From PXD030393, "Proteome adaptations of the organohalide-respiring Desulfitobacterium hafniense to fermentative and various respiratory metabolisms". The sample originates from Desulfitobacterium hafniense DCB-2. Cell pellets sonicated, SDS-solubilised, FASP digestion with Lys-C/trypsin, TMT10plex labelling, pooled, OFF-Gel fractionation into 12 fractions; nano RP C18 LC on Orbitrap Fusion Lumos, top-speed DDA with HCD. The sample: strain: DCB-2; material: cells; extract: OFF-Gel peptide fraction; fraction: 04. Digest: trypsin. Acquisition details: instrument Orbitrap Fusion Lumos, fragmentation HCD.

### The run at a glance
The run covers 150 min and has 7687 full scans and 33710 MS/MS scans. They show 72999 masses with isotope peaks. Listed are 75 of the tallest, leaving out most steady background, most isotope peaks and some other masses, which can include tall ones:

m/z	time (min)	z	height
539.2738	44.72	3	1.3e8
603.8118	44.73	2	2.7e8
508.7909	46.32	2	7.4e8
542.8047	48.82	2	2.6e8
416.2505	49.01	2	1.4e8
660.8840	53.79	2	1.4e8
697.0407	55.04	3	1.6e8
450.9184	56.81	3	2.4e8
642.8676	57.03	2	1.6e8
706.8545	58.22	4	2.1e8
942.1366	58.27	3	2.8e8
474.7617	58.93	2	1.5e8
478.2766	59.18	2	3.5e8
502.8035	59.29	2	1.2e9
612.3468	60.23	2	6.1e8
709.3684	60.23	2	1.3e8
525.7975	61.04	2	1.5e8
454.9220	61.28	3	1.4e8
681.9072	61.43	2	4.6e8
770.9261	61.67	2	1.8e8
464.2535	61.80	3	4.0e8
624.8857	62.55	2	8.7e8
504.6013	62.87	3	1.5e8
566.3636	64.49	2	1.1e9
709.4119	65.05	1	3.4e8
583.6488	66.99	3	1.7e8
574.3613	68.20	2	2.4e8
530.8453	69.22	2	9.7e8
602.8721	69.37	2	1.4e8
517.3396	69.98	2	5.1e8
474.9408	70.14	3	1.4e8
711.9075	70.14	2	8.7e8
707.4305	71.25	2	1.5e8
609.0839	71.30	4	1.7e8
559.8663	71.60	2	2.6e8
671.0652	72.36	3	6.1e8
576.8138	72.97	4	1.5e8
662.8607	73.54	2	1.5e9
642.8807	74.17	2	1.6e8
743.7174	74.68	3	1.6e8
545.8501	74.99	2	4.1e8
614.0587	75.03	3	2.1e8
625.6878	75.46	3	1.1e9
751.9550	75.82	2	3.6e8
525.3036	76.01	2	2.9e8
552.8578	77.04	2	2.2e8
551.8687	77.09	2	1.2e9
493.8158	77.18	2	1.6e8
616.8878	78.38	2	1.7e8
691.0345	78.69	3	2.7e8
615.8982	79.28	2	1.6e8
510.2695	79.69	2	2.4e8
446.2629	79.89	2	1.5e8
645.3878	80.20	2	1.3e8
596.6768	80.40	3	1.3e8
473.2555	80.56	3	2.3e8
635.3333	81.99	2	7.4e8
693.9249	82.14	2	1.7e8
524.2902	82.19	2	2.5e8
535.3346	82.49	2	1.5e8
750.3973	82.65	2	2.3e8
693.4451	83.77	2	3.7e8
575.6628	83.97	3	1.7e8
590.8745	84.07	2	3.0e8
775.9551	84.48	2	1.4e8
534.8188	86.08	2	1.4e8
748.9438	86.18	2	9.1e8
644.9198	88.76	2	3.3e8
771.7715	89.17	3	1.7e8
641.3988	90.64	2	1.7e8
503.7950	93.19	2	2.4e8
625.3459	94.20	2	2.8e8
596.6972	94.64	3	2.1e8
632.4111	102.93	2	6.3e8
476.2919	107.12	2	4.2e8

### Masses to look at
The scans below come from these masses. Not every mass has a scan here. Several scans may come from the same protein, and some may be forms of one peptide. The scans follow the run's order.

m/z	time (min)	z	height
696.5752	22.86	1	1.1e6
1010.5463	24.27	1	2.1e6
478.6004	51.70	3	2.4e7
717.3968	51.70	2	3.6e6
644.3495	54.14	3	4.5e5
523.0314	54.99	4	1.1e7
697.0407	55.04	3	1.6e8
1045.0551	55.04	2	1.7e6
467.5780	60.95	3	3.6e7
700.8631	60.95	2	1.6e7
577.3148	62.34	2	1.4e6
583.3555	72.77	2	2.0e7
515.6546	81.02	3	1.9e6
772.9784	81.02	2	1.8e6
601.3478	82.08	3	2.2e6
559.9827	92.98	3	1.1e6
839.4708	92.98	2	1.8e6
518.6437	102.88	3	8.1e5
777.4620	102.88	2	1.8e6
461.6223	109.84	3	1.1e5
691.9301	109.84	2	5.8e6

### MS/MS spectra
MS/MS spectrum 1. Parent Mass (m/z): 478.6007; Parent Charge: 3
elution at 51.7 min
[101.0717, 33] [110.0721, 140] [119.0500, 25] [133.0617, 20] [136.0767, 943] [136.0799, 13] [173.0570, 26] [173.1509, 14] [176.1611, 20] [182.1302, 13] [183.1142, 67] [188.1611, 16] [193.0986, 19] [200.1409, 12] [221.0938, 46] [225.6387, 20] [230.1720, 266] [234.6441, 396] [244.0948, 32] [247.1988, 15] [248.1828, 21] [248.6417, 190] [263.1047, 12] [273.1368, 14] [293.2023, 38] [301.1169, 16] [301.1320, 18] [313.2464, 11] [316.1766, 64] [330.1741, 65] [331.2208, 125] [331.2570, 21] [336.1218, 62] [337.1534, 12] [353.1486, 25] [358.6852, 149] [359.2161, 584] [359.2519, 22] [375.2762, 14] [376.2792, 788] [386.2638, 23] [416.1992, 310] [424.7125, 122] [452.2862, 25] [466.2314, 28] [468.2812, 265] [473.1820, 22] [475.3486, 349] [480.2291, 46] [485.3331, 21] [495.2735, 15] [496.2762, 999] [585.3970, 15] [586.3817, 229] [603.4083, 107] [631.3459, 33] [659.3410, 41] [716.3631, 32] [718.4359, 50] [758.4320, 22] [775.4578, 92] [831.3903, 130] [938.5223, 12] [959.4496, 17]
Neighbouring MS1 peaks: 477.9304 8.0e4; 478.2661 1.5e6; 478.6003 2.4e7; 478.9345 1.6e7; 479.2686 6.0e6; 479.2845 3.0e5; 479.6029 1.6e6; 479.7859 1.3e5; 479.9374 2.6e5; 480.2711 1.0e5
Best candidate: (tmt)-EHYGDQVK(tmt) [0.99]
Interpreted peaks: 376.2792 [y1]; 475.3486 [y2]; 603.4083 [y3]; 718.4359 [y4]; 775.4578 [y5]; 938.5223 [y6]; 359.2161 [b1]; 496.2762 [b2]; 248.6417 [b2 2+]; 659.3410 [b3]; 330.1741 [b3 2+]; 716.3631 [b4]; 358.6852 [b4 2+]; 831.3903 [b5]; 416.1992 [b5 2+]; 959.4496 [b6]; 480.2291 [b6 2+]; 359.2519 [y1-NH3]; 585.3970 [y3-H2O]; 586.3817 [y3-NH3]; 758.4320 [y5-NH3]; 331.2208 [a1]; 468.2812 [a2]; 631.3459 [a3]; 173.0570 [GD internal]; 193.0986 [YG-CO internal]; 221.0938 [YG internal]; 244.0948 [DQ internal]; 273.1368 [HY-CO internal]; 301.1169 [GDQ internal]; 301.1320 [HY internal]; 336.1218 [YGD internal]; 473.1820 [HYGD internal]; 101.0717 [Imm-Q]; 110.0721 [Imm-H]; 136.0767 [Imm-Y]; 230.1720 [tag ion]

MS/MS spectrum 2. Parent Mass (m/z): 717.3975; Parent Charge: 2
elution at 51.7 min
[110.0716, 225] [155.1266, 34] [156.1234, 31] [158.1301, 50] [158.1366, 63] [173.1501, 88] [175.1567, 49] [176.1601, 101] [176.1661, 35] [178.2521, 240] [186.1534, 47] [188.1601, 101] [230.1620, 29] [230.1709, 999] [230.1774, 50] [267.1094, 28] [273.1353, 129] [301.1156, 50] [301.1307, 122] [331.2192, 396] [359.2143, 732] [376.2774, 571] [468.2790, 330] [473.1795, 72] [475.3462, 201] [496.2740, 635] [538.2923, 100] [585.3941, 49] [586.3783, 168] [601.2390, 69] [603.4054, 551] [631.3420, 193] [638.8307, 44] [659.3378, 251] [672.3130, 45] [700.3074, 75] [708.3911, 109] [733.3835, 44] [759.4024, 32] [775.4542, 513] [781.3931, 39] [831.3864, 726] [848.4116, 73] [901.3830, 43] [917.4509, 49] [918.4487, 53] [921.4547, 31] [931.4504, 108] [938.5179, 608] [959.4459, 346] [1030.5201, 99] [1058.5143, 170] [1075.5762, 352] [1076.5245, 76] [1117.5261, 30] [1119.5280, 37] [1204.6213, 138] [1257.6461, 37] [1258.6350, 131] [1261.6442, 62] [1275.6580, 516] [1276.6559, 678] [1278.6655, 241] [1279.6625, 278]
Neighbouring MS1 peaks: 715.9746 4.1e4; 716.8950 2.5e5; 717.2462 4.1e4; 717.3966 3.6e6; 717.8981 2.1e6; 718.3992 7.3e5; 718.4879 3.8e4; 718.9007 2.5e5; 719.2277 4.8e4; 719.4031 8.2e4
The same neutral mass as scan 1, in a different charge state and at about the same time. Shared peaks include scan 1's b3, b5, b6, y1, y2, y3, y5 and y6.
Best candidate: (tmt)-EHYGDQVK(tmt) [0.99]
Interpreted peaks: 376.2774 [y1]; 475.3462 [y2]; 603.4054 [y3]; 775.4542 [y5]; 938.5179 [y6]; 1075.5762 [y7]; 538.2923 [y7 2+]; 359.2143 [b1]; 496.2740 [b2]; 659.3378 [b3]; 831.3864 [b5]; 959.4459 [b6]; 1058.5143 [b7]; 585.3941 [y3-H2O]; 586.3783 [y3-NH3]; 331.2192 [a1]; 468.2790 [a2]; 631.3420 [a3]; 931.4504 [a6]; 1030.5201 [a7]; 708.3911 [prec-H2O 2+]; 273.1353 [HY-CO internal]; 301.1156 [GDQ internal]; 301.1307 [HY internal]; 473.1795 [HYGD internal]; 110.0716 [Imm-H]; 230.1709 [tag ion]

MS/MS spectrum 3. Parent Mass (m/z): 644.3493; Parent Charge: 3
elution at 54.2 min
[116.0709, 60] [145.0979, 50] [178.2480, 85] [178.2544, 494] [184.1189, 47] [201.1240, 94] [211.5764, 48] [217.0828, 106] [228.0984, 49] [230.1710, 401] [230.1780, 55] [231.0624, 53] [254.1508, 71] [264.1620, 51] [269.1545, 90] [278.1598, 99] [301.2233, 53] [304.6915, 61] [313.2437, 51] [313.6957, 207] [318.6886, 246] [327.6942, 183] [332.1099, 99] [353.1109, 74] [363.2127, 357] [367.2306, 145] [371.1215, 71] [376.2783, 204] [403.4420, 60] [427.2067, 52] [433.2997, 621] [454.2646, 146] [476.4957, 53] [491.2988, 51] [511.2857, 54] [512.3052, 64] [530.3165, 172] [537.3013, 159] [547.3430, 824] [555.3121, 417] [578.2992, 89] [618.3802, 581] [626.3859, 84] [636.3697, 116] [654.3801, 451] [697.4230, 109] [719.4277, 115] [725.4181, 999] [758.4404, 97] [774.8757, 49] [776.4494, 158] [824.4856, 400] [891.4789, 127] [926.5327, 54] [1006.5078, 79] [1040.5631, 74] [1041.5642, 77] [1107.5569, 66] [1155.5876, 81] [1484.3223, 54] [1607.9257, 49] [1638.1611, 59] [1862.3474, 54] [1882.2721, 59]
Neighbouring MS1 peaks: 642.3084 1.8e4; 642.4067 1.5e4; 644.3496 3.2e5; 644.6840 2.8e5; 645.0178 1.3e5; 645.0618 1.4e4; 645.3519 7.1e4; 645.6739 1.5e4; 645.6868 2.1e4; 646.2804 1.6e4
Best candidate: (tmt)-HSTVAVTDDGTANGK(tmt) [0.99]
Interpreted peaks: 376.2783 [y1]; 433.2997 [y2]; 547.3430 [y3]; 618.3802 [y4]; 719.4277 [y5]; 776.4494 [y6]; 891.4789 [y7]; 1006.5078 [y8]; 1107.5569 [y9]; 367.2306 [b1]; 184.1189 [b1 2+]; 454.2646 [b2]; 555.3121 [b3]; 278.1598 [b3 2+]; 654.3801 [b4]; 327.6942 [b4 2+]; 725.4181 [b5]; 363.2127 [b5 2+]; 824.4856 [b6]; 1040.5631 [b8]; 1155.5876 [b9]; 578.2992 [b9 2+]; 530.3165 [y3-NH3]; 758.4404 [y6-H2O]; 537.3013 [b3-H2O]; 269.1545 [b3-H2O 2+]; 636.3697 [b4-H2O]; 318.6886 [b4-H2O 2+]; 626.3859 [a4]; 697.4230 [a5]; 201.1240 [TV internal]; 217.0828 [TD internal]; 231.0624 [DD internal]; 332.1099 [TDD internal]; 230.1710 [tag ion]; 1041.5642 [b8 isotope]

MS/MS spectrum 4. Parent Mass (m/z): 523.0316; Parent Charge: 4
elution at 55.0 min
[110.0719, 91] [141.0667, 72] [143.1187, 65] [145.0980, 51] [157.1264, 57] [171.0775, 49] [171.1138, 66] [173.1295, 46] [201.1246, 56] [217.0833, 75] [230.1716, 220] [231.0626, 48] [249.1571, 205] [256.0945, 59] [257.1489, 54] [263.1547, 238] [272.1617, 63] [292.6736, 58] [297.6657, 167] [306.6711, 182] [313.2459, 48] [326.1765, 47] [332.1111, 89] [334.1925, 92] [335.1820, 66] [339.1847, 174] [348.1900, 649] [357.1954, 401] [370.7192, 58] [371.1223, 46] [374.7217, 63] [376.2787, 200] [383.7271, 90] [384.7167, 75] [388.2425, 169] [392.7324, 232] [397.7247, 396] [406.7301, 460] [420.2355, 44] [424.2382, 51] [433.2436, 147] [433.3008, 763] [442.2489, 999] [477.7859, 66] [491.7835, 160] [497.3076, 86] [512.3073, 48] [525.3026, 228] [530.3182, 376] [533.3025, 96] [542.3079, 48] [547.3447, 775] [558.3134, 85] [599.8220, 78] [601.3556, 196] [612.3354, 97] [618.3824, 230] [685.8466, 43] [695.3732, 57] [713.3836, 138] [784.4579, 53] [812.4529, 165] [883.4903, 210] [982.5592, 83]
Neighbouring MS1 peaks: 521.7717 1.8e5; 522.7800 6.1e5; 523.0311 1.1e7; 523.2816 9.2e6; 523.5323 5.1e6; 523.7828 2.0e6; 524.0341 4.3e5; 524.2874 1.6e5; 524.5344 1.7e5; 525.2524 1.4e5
Relative to scan 3, the neutral mass is about 158.07 Da heavier. Shared peaks include scan 3's y1, y2, y3 and y4. Shifted by that mass, divided by the ion's charge: that scan's b1 to 525.3026 (b3 here), b1 2+ to 263.1547 (b3 2+ here), b2 to 612.3354 (b4 here), b3 to 713.3836 (b5 here), b3 2+ to 357.1954 (b5 2+ here).
Best candidate: (tmt)-TGHSTVAVTDDGTANGK(tmt) [0.99]
Interpreted peaks: 376.2787 [y1]; 433.3008 [y2]; 547.3447 [y3]; 618.3824 [y4]; 388.2425 [b2]; 525.3026 [b3]; 263.1547 [b3 2+]; 612.3354 [b4]; 306.6711 [b4 2+]; 713.3836 [b5]; 357.1954 [b5 2+]; 812.4529 [b6]; 406.7301 [b6 2+]; 883.4903 [b7]; 442.2489 [b7 2+]; 982.5592 [b8]; 491.7835 [b8 2+]; 542.3079 [b9 2+]; 599.8220 [b10 2+]; 685.8466 [b12 2+]; 530.3182 [y3-NH3]; 601.3556 [y4-NH3]; 297.6657 [b4-H2O 2+]; 695.3732 [b5-H2O]; 348.1900 [b5-H2O 2+]; 397.7247 [b6-H2O 2+]; 433.2436 [b7-H2O 2+]; 533.3025 [b9-H2O 2+]; 497.3076 [a3]; 784.4579 [a6]; 143.1187 [VA-CO internal]; 171.1138 [VA internal]; 173.1295 [TV-CO internal]; 201.1246 [TV internal]; 217.0833 [TD internal]; 231.0626 [DD internal]; 272.1617 [TVA internal]; 332.1111 [TDD internal]; 110.0719 [Imm-H]; 230.1716 [tag ion]

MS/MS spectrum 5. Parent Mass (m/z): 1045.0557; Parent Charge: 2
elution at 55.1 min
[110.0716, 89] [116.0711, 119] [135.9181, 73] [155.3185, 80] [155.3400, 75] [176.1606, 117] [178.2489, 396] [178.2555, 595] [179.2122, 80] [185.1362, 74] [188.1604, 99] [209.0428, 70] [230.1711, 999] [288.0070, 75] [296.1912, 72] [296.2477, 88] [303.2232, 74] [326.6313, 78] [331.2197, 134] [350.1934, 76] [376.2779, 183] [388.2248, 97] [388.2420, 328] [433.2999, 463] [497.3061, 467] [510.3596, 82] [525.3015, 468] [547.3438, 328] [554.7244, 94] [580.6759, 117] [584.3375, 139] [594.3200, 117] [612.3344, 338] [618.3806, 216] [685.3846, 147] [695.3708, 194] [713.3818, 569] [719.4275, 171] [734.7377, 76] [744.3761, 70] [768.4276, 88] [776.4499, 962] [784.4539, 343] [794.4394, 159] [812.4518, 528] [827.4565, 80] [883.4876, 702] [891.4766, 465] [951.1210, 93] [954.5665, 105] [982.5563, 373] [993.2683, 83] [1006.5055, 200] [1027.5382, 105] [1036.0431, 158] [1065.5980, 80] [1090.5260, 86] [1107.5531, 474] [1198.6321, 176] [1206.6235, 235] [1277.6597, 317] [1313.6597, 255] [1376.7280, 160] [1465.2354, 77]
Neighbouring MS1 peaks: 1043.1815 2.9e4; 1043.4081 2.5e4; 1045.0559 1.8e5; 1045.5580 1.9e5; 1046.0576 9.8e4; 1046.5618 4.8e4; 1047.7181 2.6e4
The same neutral mass as scan 4, at another charge and at about the same time. Shared peaks include scan 4's b5, b6, b7, b8, y1, y2, y3 and y4.
Best candidate: (tmt)-TGHSTVAVTDDGTANGK(tmt) [0.99]
Interpreted peaks: 376.2779 [y1]; 433.2999 [y2]; 547.3438 [y3]; 618.3806 [y4]; 719.4275 [y5]; 776.4499 [y6]; 891.4766 [y7]; 1006.5055 [y8]; 1107.5531 [y9]; 1206.6235 [y10]; 1277.6597 [y11]; 1376.7280 [y12]; 331.2197 [b1]; 388.2420 [b2]; 525.3015 [b3]; 612.3344 [b4]; 713.3818 [b5]; 812.4518 [b6]; 883.4876 [b7]; 982.5563 [b8]; 1198.6321 [b10]; 1313.6597 [b11]; 1090.5260 [y9-NH3]; 594.3200 [b4-H2O]; 695.3708 [b5-H2O]; 794.4394 [b6-H2O]; 1065.5980 [b9-H2O]; 303.2232 [a1]; 497.3061 [a3]; 584.3375 [a4]; 685.3846 [a5]; 784.4539 [a6]; 954.5665 [a8]; 1036.0431 [prec-H2O 2+]; 110.0716 [Imm-H]; 230.1711 [tag ion]

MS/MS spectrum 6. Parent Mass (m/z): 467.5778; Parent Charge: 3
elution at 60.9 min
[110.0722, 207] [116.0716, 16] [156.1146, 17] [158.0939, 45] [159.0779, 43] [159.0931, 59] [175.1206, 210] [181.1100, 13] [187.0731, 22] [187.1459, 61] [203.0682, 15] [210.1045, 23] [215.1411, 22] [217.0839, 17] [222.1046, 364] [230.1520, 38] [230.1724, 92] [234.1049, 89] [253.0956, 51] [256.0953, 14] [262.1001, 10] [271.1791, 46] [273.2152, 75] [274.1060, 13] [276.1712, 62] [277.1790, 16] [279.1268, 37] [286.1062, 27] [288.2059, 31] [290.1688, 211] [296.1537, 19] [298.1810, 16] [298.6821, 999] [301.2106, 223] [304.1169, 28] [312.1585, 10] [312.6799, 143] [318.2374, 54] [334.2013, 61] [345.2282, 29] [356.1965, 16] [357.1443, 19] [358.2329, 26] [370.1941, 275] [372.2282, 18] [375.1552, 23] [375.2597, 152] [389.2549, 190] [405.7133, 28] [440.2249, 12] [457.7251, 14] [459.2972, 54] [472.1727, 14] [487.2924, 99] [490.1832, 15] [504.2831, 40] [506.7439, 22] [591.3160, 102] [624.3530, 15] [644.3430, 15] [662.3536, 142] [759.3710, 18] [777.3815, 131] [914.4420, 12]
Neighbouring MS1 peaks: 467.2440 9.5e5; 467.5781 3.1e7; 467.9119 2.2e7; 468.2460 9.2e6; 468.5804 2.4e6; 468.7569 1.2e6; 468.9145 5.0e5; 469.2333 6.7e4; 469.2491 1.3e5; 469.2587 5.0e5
Best candidate: (tmt)-AWHDASDTIR [0.99]
Interpreted peaks: 175.1206 [y1]; 288.2059 [y2]; 389.2549 [y3]; 504.2831 [y4]; 591.3160 [y5]; 662.3536 [y6]; 777.3815 [y7]; 914.4420 [y8]; 457.7251 [y8 2+]; 301.2106 [b1]; 487.2924 [b2]; 624.3530 [b3]; 312.6799 [b3 2+]; 370.1941 [b4 2+]; 405.7133 [b5 2+]; 506.7439 [b7 2+]; 158.0939 [y1-NH3]; 271.1791 [y2-NH3]; 372.2282 [y3-NH3]; 644.3430 [y6-H2O]; 759.3710 [y7-H2O]; 440.2249 [b6-H2O 2+]; 273.2152 [a1]; 459.2972 [a2]; 159.0779 [AS internal]; 187.0731 [DA internal]; 187.1459 [TI-CO internal]; 203.0682 [SD internal]; 215.1411 [TI internal]; 217.0839 [DT internal]; 253.0956 [HD internal]; 256.0953 [DAS-H2O internal]; 274.1060 [DAS internal]; 286.1062 [SDT-H2O internal]; 304.1169 [SDT internal]; 375.1552 [ASDT internal]; 110.0722 [Imm-H]; 159.0931 [Imm-W]; 230.1724 [tag ion]

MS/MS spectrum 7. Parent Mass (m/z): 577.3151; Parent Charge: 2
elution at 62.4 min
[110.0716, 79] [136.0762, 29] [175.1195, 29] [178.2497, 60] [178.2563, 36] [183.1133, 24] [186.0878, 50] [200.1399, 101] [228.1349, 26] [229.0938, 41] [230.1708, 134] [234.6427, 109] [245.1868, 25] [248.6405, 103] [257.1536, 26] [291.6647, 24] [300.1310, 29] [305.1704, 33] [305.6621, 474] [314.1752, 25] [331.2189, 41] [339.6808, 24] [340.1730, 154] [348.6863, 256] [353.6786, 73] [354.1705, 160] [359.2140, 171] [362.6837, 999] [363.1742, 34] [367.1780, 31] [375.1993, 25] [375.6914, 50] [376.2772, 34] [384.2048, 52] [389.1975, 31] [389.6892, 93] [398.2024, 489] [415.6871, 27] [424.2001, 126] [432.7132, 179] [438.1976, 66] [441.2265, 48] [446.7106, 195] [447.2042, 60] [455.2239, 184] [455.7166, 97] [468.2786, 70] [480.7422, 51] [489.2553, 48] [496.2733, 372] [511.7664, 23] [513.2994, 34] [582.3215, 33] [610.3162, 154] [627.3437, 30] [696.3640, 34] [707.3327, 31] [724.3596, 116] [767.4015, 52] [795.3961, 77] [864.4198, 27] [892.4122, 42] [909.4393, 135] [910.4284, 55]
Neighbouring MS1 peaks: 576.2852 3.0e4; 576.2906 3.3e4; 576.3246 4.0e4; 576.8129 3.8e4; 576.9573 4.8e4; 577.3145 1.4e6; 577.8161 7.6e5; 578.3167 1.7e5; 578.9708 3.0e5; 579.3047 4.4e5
Best candidate: (tmt)-EHNNANIL [0.99]
Interpreted peaks: 245.1868 [y2]; 359.2140 [b1]; 496.2733 [b2]; 610.3162 [b3]; 724.3596 [b4]; 362.6837 [b4 2+]; 795.3961 [b5]; 398.2024 [b5 2+]; 909.4393 [b6]; 455.2239 [b6 2+]; 511.7664 [b7 2+]; 707.3327 [b4-NH3]; 353.6786 [b4-H2O 2+]; 354.1705 [b4-NH3 2+]; 389.1975 [b5-H2O 2+]; 389.6892 [b5-NH3 2+]; 892.4122 [b6-NH3]; 446.7106 [b6-NH3 2+]; 331.2189 [a1]; 468.2786 [a2]; 582.3215 [a3]; 696.3640 [a4]; 767.4015 [a5]; 186.0878 [NA internal]; 200.1399 [NI-CO internal]; 228.1349 [NI internal]; 229.0938 [NN internal]; 300.1310 [NNA internal]; 110.0716 [Imm-H]; 230.1708 [tag ion]

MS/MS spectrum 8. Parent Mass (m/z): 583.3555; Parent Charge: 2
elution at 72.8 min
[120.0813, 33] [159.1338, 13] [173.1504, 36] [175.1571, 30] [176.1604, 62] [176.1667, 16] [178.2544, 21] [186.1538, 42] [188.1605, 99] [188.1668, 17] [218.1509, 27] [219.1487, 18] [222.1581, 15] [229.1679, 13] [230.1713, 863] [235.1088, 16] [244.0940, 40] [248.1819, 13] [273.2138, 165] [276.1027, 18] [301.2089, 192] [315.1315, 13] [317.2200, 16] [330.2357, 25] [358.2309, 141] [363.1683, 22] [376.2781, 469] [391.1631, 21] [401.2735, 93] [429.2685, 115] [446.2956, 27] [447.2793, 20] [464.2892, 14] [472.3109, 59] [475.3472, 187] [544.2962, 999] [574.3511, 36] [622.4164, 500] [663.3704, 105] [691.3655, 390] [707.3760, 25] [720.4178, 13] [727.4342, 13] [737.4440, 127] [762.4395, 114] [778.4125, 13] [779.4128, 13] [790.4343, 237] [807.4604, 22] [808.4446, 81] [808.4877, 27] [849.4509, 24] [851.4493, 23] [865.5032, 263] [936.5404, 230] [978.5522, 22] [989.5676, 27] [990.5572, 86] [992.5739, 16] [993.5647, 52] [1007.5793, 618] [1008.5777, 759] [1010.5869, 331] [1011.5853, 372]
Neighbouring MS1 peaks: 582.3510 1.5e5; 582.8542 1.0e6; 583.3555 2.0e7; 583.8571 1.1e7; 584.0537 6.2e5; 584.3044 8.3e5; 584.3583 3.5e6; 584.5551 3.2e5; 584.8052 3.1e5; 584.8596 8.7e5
Best candidate: (tmt)-AGADFVK(tmt) [0.99]
Interpreted peaks: 376.2781 [y1]; 475.3472 [y2]; 622.4164 [y3]; 737.4440 [y4]; 808.4877 [y5]; 865.5032 [y6]; 301.2089 [b1]; 358.2309 [b2]; 429.2685 [b3]; 544.2962 [b4]; 691.3655 [b5]; 790.4343 [b6]; 720.4178 [y4-NH3]; 273.2138 [a1]; 330.2357 [a2]; 401.2735 [a3]; 663.3704 [a5]; 762.4395 [a6]; 574.3511 [prec-H2O 2+]; 244.0940 [GAD internal]; 391.1631 [GADF internal]; 120.0813 [Imm-F]; 230.1713 [tag ion]

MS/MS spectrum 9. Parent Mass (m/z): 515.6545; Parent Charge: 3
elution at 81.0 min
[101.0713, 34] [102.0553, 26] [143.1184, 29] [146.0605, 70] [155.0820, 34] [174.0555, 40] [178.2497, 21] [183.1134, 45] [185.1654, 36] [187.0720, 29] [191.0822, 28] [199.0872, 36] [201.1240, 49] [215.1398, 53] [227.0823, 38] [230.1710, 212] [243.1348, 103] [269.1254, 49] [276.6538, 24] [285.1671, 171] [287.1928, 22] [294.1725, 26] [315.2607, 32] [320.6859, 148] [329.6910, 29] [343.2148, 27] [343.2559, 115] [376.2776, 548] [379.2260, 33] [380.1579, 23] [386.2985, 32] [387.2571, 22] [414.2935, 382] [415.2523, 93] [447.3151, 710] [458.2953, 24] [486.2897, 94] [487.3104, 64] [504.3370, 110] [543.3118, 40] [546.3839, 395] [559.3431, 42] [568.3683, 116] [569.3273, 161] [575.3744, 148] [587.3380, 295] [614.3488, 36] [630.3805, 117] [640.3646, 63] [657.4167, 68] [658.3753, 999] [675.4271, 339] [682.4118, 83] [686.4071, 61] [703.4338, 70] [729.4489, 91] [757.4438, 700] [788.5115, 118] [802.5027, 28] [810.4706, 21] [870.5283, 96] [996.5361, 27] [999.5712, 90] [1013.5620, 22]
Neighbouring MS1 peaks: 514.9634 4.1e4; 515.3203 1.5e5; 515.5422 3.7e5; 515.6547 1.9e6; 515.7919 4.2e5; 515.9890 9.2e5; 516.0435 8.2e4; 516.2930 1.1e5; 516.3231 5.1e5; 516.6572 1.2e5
Best candidate: (tmt)-GQATAVIEVAK(tmt) [0.99]
Interpreted peaks: 376.2776 [y1]; 447.3151 [y2]; 546.3839 [y3]; 675.4271 [y4]; 788.5115 [y5]; 287.1928 [b1]; 415.2523 [b2]; 486.2897 [b3]; 587.3380 [b4]; 658.3753 [b5]; 757.4438 [b6]; 870.5283 [b7]; 999.5712 [b8]; 657.4167 [y4-H2O]; 569.3273 [b4-H2O]; 640.3646 [b5-H2O]; 387.2571 [a2]; 458.2953 [a3]; 559.3431 [a4]; 630.3805 [a5]; 729.4489 [a6]; 215.1398 [IE-CO internal]; 243.1348 [IE internal]; 101.0713 [Imm-Q]; 102.0553 [Imm-E]; 230.1710 [tag ion]

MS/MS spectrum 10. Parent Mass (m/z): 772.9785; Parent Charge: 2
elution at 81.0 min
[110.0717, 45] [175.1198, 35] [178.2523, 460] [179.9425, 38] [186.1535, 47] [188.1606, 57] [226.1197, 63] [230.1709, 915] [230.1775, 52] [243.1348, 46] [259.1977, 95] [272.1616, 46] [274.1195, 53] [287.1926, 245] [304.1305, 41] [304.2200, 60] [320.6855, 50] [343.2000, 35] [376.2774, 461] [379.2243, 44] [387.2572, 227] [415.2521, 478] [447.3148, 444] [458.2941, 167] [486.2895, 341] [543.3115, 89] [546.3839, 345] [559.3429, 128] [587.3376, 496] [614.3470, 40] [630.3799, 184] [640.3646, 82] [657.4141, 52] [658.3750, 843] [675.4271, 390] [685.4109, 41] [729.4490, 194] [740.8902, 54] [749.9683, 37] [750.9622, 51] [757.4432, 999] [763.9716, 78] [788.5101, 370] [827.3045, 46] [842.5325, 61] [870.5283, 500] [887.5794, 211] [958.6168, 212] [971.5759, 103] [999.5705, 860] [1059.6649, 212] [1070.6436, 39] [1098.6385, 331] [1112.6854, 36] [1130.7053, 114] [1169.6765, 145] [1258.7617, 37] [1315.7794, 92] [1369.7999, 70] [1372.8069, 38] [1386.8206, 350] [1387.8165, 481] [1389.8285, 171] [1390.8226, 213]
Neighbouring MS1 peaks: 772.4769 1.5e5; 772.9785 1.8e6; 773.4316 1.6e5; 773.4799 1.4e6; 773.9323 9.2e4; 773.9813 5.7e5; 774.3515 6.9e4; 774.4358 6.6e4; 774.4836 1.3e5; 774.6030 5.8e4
Same neutral mass as scan 9, at another charge and at about the same time. Shared peaks include that scan's b6, b7, b8, y1, y2, y3, y4 and y5.
Best candidate: (tmt)-GQATAVIEVAK(tmt) [0.99]
Interpreted peaks: 376.2774 [y1]; 447.3148 [y2]; 546.3839 [y3]; 675.4271 [y4]; 788.5101 [y5]; 887.5794 [y6]; 958.6168 [y7]; 1059.6649 [y8]; 1130.7053 [y9]; 1258.7617 [y10]; 287.1926 [b1]; 415.2521 [b2]; 486.2895 [b3]; 587.3376 [b4]; 658.3750 [b5]; 757.4432 [b6]; 870.5283 [b7]; 999.5705 [b8]; 1098.6385 [b9]; 1169.6765 [b10]; 657.4141 [y4-H2O]; 1112.6854 [y9-H2O]; 640.3646 [b5-H2O]; 259.1977 [a1]; 387.2572 [a2]; 458.2941 [a3]; 559.3429 [a4]; 630.3799 [a5]; 729.4490 [a6]; 842.5325 [a7]; 971.5759 [a8]; 1070.6436 [a9]; 763.9716 [prec-H2O 2+]; 243.1348 [IE internal]; 272.1616 [TAV internal]; 343.2000 [ATAV internal]; 230.1709 [tag ion]

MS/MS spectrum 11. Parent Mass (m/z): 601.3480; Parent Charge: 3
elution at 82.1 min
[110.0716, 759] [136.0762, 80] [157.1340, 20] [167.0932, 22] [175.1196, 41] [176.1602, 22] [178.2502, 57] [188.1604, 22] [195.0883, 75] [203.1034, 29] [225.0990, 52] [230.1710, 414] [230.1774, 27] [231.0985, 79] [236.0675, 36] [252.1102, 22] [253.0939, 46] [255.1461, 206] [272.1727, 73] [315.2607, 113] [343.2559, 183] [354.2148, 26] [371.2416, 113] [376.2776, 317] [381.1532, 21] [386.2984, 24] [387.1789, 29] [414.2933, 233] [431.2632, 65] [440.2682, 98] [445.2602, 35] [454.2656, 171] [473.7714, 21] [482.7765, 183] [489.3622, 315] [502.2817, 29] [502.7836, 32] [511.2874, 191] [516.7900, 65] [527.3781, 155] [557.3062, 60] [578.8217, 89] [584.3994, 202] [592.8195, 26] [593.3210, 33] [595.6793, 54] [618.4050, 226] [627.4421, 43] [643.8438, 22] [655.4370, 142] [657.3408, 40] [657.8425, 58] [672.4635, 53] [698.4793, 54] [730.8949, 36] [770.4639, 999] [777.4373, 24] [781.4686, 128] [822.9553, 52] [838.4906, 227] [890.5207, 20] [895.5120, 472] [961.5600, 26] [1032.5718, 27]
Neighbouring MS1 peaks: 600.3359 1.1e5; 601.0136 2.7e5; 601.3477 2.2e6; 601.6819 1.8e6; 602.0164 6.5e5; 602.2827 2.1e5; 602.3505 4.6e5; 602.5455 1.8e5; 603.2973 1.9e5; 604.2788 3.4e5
Best candidate: (tmt)-IALGADHGGYELK(tmt) [0.99]
Interpreted peaks: 376.2776 [y1]; 489.3622 [y2]; 618.4050 [y3]; 781.4686 [y4]; 838.4906 [y5]; 895.5120 [y6]; 1032.5718 [y7]; 516.7900 [y7 2+]; 343.2559 [b1]; 414.2933 [b2]; 527.3781 [b3]; 584.3994 [b4]; 655.4370 [b5]; 770.4639 [b6]; 454.2656 [b7 2+]; 482.7765 [b8 2+]; 511.2874 [b9 2+]; 592.8195 [b10 2+]; 657.3408 [b11 2+]; 445.2602 [b7-H2O 2+]; 473.7714 [b8-H2O 2+]; 502.2817 [b9-H2O 2+]; 315.2607 [a1]; 386.2984 [a2]; 627.4421 [a5]; 167.0932 [HG-CO internal]; 195.0883 [HG internal]; 225.0990 [DH-CO internal]; 252.1102 [HGG internal]; 253.0939 [DH internal]; 381.1532 [GADH internal]; 110.0716 [Imm-H]; 136.0762 [Imm-Y]; 230.1710 [tag ion]; 502.7836 [b9-H2O 2+ isotope]; 593.3210 [b10 2+ isotope]; 657.8425 [b11 2+ isotope]

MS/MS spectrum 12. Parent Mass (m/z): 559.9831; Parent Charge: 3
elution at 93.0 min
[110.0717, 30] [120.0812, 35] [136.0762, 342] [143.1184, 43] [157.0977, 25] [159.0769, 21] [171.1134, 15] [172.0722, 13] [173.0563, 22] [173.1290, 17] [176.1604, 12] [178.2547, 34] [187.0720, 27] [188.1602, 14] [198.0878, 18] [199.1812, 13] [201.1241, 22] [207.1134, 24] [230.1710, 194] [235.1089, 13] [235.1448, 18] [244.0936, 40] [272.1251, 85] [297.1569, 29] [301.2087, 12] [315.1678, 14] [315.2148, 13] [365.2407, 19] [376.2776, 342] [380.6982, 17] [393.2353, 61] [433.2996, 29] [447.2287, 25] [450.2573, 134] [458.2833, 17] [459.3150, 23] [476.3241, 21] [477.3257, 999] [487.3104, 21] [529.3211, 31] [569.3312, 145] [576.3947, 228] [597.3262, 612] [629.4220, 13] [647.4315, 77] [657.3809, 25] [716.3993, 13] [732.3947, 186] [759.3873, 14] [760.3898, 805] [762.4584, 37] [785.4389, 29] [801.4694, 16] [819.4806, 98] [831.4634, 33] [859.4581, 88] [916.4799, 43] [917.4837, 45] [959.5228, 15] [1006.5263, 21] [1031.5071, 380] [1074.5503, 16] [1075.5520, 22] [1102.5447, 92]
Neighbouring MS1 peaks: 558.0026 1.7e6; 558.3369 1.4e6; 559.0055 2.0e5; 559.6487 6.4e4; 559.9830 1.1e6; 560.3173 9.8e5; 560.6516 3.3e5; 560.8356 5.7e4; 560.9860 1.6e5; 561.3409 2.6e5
Best candidate: (tmt)-YGFYVGDAVTK(tmt) [0.99]
Interpreted peaks: 376.2776 [y1]; 477.3257 [y2]; 576.3947 [y3]; 647.4315 [y4]; 762.4584 [y5]; 819.4806 [y6]; 393.2353 [b1]; 450.2573 [b2]; 597.3262 [b3]; 760.3898 [b4]; 859.4581 [b5]; 916.4799 [b6]; 1031.5071 [b7]; 1102.5447 [b8]; 459.3150 [y2-H2O]; 629.4220 [y4-H2O]; 315.2148 [y4-H2O 2+]; 801.4694 [y6-H2O]; 365.2407 [a1]; 569.3312 [a3]; 732.3947 [a4]; 831.4634 [a5]; 1074.5503 [a8]; 143.1184 [AV-CO internal]; 157.0977 [VG internal]; 159.0769 [DA-CO internal]; 171.1134 [AV internal]; 173.0563 [GD internal]; 173.1290 [VT-CO internal]; 187.0720 [DA internal]; 201.1241 [VT internal]; 244.0936 [GDA internal]; 272.1251 [VGD internal]; 120.0812 [Imm-F]; 136.0762 [Imm-Y]; 230.1710 [tag ion]; 917.4837 [b6 isotope]

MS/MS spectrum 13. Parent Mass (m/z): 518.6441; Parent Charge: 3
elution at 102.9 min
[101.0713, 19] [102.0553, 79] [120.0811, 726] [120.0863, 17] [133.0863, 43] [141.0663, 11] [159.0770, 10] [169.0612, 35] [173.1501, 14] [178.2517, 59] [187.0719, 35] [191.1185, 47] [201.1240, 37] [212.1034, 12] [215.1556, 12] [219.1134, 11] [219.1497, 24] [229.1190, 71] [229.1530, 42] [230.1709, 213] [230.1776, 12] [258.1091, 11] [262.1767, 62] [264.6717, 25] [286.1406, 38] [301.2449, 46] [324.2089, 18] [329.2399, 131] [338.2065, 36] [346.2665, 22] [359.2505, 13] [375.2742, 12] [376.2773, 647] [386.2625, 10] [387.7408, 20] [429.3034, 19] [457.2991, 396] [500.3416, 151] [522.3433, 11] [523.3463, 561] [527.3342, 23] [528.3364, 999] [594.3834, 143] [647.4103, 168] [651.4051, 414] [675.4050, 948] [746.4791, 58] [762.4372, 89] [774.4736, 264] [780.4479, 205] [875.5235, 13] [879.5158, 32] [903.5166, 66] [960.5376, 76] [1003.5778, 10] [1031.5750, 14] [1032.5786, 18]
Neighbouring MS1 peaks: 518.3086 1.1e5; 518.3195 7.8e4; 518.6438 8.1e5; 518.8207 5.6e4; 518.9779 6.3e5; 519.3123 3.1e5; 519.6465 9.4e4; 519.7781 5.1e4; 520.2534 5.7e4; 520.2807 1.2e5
Best candidate: (tmt)-VQAFVEGAFK(tmt) [0.99]
Interpreted peaks: 376.2773 [y1]; 523.3463 [y2]; 262.1767 [y2 2+]; 594.3834 [y3]; 651.4051 [y4]; 780.4479 [y5]; 879.5158 [y6]; 329.2399 [b1]; 457.2991 [b2]; 528.3364 [b3]; 675.4050 [b4]; 774.4736 [b5]; 903.5166 [b6]; 960.5376 [b7]; 1031.5750 [b8]; 359.2505 [y1-NH3]; 762.4372 [y5-H2O]; 301.2449 [a1]; 429.3034 [a2]; 500.3416 [a3]; 647.4103 [a4]; 746.4791 [a5]; 875.5235 [a6]; 1003.5778 [a8]; 159.0770 [EG-CO internal]; 169.0612 [EG-H2O internal]; 187.0719 [EG internal]; 191.1185 [AF-CO internal]; 201.1240 [VE-CO internal]; 219.1134 [AF internal]; 229.1190 [VE internal]; 258.1091 [EGA internal]; 286.1406 [VEG internal]; 101.0713 [Imm-Q]; 102.0553 [Imm-E]; 120.0811 [Imm-F]; 230.1709 [tag ion]; 1032.5786 [b8 isotope]

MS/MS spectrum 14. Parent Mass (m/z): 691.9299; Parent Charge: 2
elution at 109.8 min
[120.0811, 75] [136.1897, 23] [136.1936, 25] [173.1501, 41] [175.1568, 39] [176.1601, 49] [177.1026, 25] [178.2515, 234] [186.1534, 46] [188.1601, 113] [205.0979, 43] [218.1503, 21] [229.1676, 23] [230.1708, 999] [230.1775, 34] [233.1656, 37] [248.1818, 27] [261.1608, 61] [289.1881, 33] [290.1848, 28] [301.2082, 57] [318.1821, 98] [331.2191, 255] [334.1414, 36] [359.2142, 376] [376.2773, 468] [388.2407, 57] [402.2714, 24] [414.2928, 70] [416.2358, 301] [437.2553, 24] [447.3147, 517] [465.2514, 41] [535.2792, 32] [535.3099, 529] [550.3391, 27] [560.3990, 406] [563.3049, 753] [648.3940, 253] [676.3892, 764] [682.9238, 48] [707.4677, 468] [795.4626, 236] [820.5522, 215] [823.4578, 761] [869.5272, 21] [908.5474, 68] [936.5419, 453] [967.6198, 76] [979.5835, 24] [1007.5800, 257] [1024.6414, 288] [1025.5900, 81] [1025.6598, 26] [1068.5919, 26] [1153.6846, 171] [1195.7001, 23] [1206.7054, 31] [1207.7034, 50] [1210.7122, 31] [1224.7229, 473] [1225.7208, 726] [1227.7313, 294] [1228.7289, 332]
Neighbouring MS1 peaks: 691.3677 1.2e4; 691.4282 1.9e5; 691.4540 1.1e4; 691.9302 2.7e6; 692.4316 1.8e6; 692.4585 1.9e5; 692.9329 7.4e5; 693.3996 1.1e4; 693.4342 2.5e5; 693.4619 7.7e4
Best candidate: (tmt)-EGFLFLAK(tmt) [0.99]
Interpreted peaks: 376.2773 [y1]; 447.3147 [y2]; 560.3990 [y3]; 707.4677 [y4]; 820.5522 [y5]; 967.6198 [y6]; 1024.6414 [y7]; 359.2142 [b1]; 416.2358 [b2]; 563.3049 [b3]; 676.3892 [b4]; 823.4578 [b5]; 936.5419 [b6]; 1007.5800 [b7]; 331.2191 [a1]; 388.2407 [a2]; 535.3099 [a3]; 648.3940 [a4]; 795.4626 [a5]; 908.5474 [a6]; 979.5835 [a7]; 682.9238 [prec-H2O 2+]; 177.1026 [GF-CO internal]; 205.0979 [GF internal]; 233.1656 [FL-CO internal]; 261.1608 [FL internal]; 318.1821 [GFL internal]; 465.2514 [GFLF internal]; 120.0811 [Imm-F]; 230.1708 [tag ion]

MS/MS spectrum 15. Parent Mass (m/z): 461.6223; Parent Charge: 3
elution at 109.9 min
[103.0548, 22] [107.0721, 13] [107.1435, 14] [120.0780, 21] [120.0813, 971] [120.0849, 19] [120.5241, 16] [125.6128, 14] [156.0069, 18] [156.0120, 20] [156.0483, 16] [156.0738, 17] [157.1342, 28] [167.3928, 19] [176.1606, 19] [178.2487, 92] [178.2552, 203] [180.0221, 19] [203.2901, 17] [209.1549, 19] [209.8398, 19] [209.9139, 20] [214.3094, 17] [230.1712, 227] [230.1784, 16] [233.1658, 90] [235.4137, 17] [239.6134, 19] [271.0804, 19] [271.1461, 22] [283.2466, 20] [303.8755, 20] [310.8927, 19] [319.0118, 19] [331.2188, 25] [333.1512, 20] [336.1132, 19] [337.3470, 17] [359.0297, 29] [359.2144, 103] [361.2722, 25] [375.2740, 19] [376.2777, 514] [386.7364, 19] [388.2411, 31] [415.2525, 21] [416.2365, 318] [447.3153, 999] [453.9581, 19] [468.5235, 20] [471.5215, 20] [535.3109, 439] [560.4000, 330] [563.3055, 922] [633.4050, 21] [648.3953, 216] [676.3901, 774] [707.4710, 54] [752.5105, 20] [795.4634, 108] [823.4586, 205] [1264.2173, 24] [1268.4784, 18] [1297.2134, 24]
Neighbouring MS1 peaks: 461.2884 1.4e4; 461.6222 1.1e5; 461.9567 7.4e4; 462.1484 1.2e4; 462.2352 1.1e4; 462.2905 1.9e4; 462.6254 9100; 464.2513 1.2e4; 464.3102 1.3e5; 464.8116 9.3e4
The same neutral mass as scan 14, at another charge and at about the same time. Recurring here: scan 14's b2, b3, b4, b5, y1, y2, y3 and y4.
Best candidate: (tmt)-EGFLFLAK(tmt) [0.99]
Interpreted peaks: 376.2777 [y1]; 447.3153 [y2]; 560.4000 [y3]; 707.4710 [y4]; 359.2144 [b1]; 416.2365 [b2]; 563.3055 [b3]; 676.3901 [b4]; 823.4586 [b5]; 331.2188 [a1]; 388.2411 [a2]; 535.3109 [a3]; 648.3953 [a4]; 795.4634 [a5]; 120.0813 [Imm-F]; 230.1712 [tag ion]

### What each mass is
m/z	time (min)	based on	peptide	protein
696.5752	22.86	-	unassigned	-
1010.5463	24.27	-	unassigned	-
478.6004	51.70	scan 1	(tmt)-EHYGDQVK(tmt)	IMP dehydrogenase (B8G1I1)
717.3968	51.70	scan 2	(tmt)-EHYGDQVK(tmt)	IMP dehydrogenase (B8G1I1)
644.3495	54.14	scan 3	(tmt)-HSTVAVTDDGTANGK(tmt)	IMP dehydrogenase (B8G1I1)
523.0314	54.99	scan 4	(tmt)-TGHSTVAVTDDGTANGK(tmt)	IMP dehydrogenase (B8G1I1)
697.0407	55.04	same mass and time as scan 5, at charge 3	(tmt)-TGHSTVAVTDDGTANGK(tmt)	IMP dehydrogenase (B8G1I1)
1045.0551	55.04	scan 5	(tmt)-TGHSTVAVTDDGTANGK(tmt)	IMP dehydrogenase (B8G1I1)
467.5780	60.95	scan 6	(tmt)-AWHDASDTIR	Alkyl hydroperoxide reductase C (B8FTZ4)
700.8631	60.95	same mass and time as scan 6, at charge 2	(tmt)-AWHDASDTIR	Alkyl hydroperoxide reductase C (B8FTZ4)
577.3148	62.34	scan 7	(tmt)-EHNNANIL	Sugar-phosphate isomerase, RpiB/LacA/LacB family (B8FZ71)
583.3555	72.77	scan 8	(tmt)-AGADFVK(tmt)	IMP dehydrogenase (B8G1I1)
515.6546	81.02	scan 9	(tmt)-GQATAVIEVAK(tmt)	IMP dehydrogenase (B8G1I1)
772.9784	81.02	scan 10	(tmt)-GQATAVIEVAK(tmt)	IMP dehydrogenase (B8G1I1)
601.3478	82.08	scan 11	(tmt)-IALGADHGGYELK(tmt)	Sugar-phosphate isomerase, RpiB/LacA/LacB family (B8FZ71)
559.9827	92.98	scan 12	(tmt)-YGFYVGDAVTK(tmt)	Sugar-phosphate isomerase, RpiB/LacA/LacB family (B8FZ71)
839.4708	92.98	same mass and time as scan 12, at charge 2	(tmt)-YGFYVGDAVTK(tmt)	Sugar-phosphate isomerase, RpiB/LacA/LacB family (B8FZ71)
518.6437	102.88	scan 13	(tmt)-VQAFVEGAFK(tmt)	Alkyl hydroperoxide reductase C (B8FTZ4)
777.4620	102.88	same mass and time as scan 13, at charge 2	(tmt)-VQAFVEGAFK(tmt)	Alkyl hydroperoxide reductase C (B8FTZ4)
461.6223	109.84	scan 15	(tmt)-EGFLFLAK(tmt)	IMP dehydrogenase (B8G1I1)
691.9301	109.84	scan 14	(tmt)-EGFLFLAK(tmt)	IMP dehydrogenase (B8G1I1)

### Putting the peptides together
- Scans 1, 2, 3, 4, 5, 8, 9, 10, 14 and 15: 6 peptides of IMP dehydrogenase (Dhaf_3214, B8G1I1). These scans cover residues 126-142, 279-286, 296-310 and 330-340 of its 503 residues.
- Scans 6 and 13: 2 peptides of Alkyl hydroperoxide reductase C (Dhaf_0476, B8FTZ4). These scans cover residues 13-22 and 81-90 of its 187 residues.
- Scans 7, 11 and 12: 3 peptides of Sugar-phosphate isomerase, RpiB/LacA/LacB family (Dhaf_4828, B8FZ71). These scans cover residues 3-15, 45-55 and 97-104 of its 149 residues.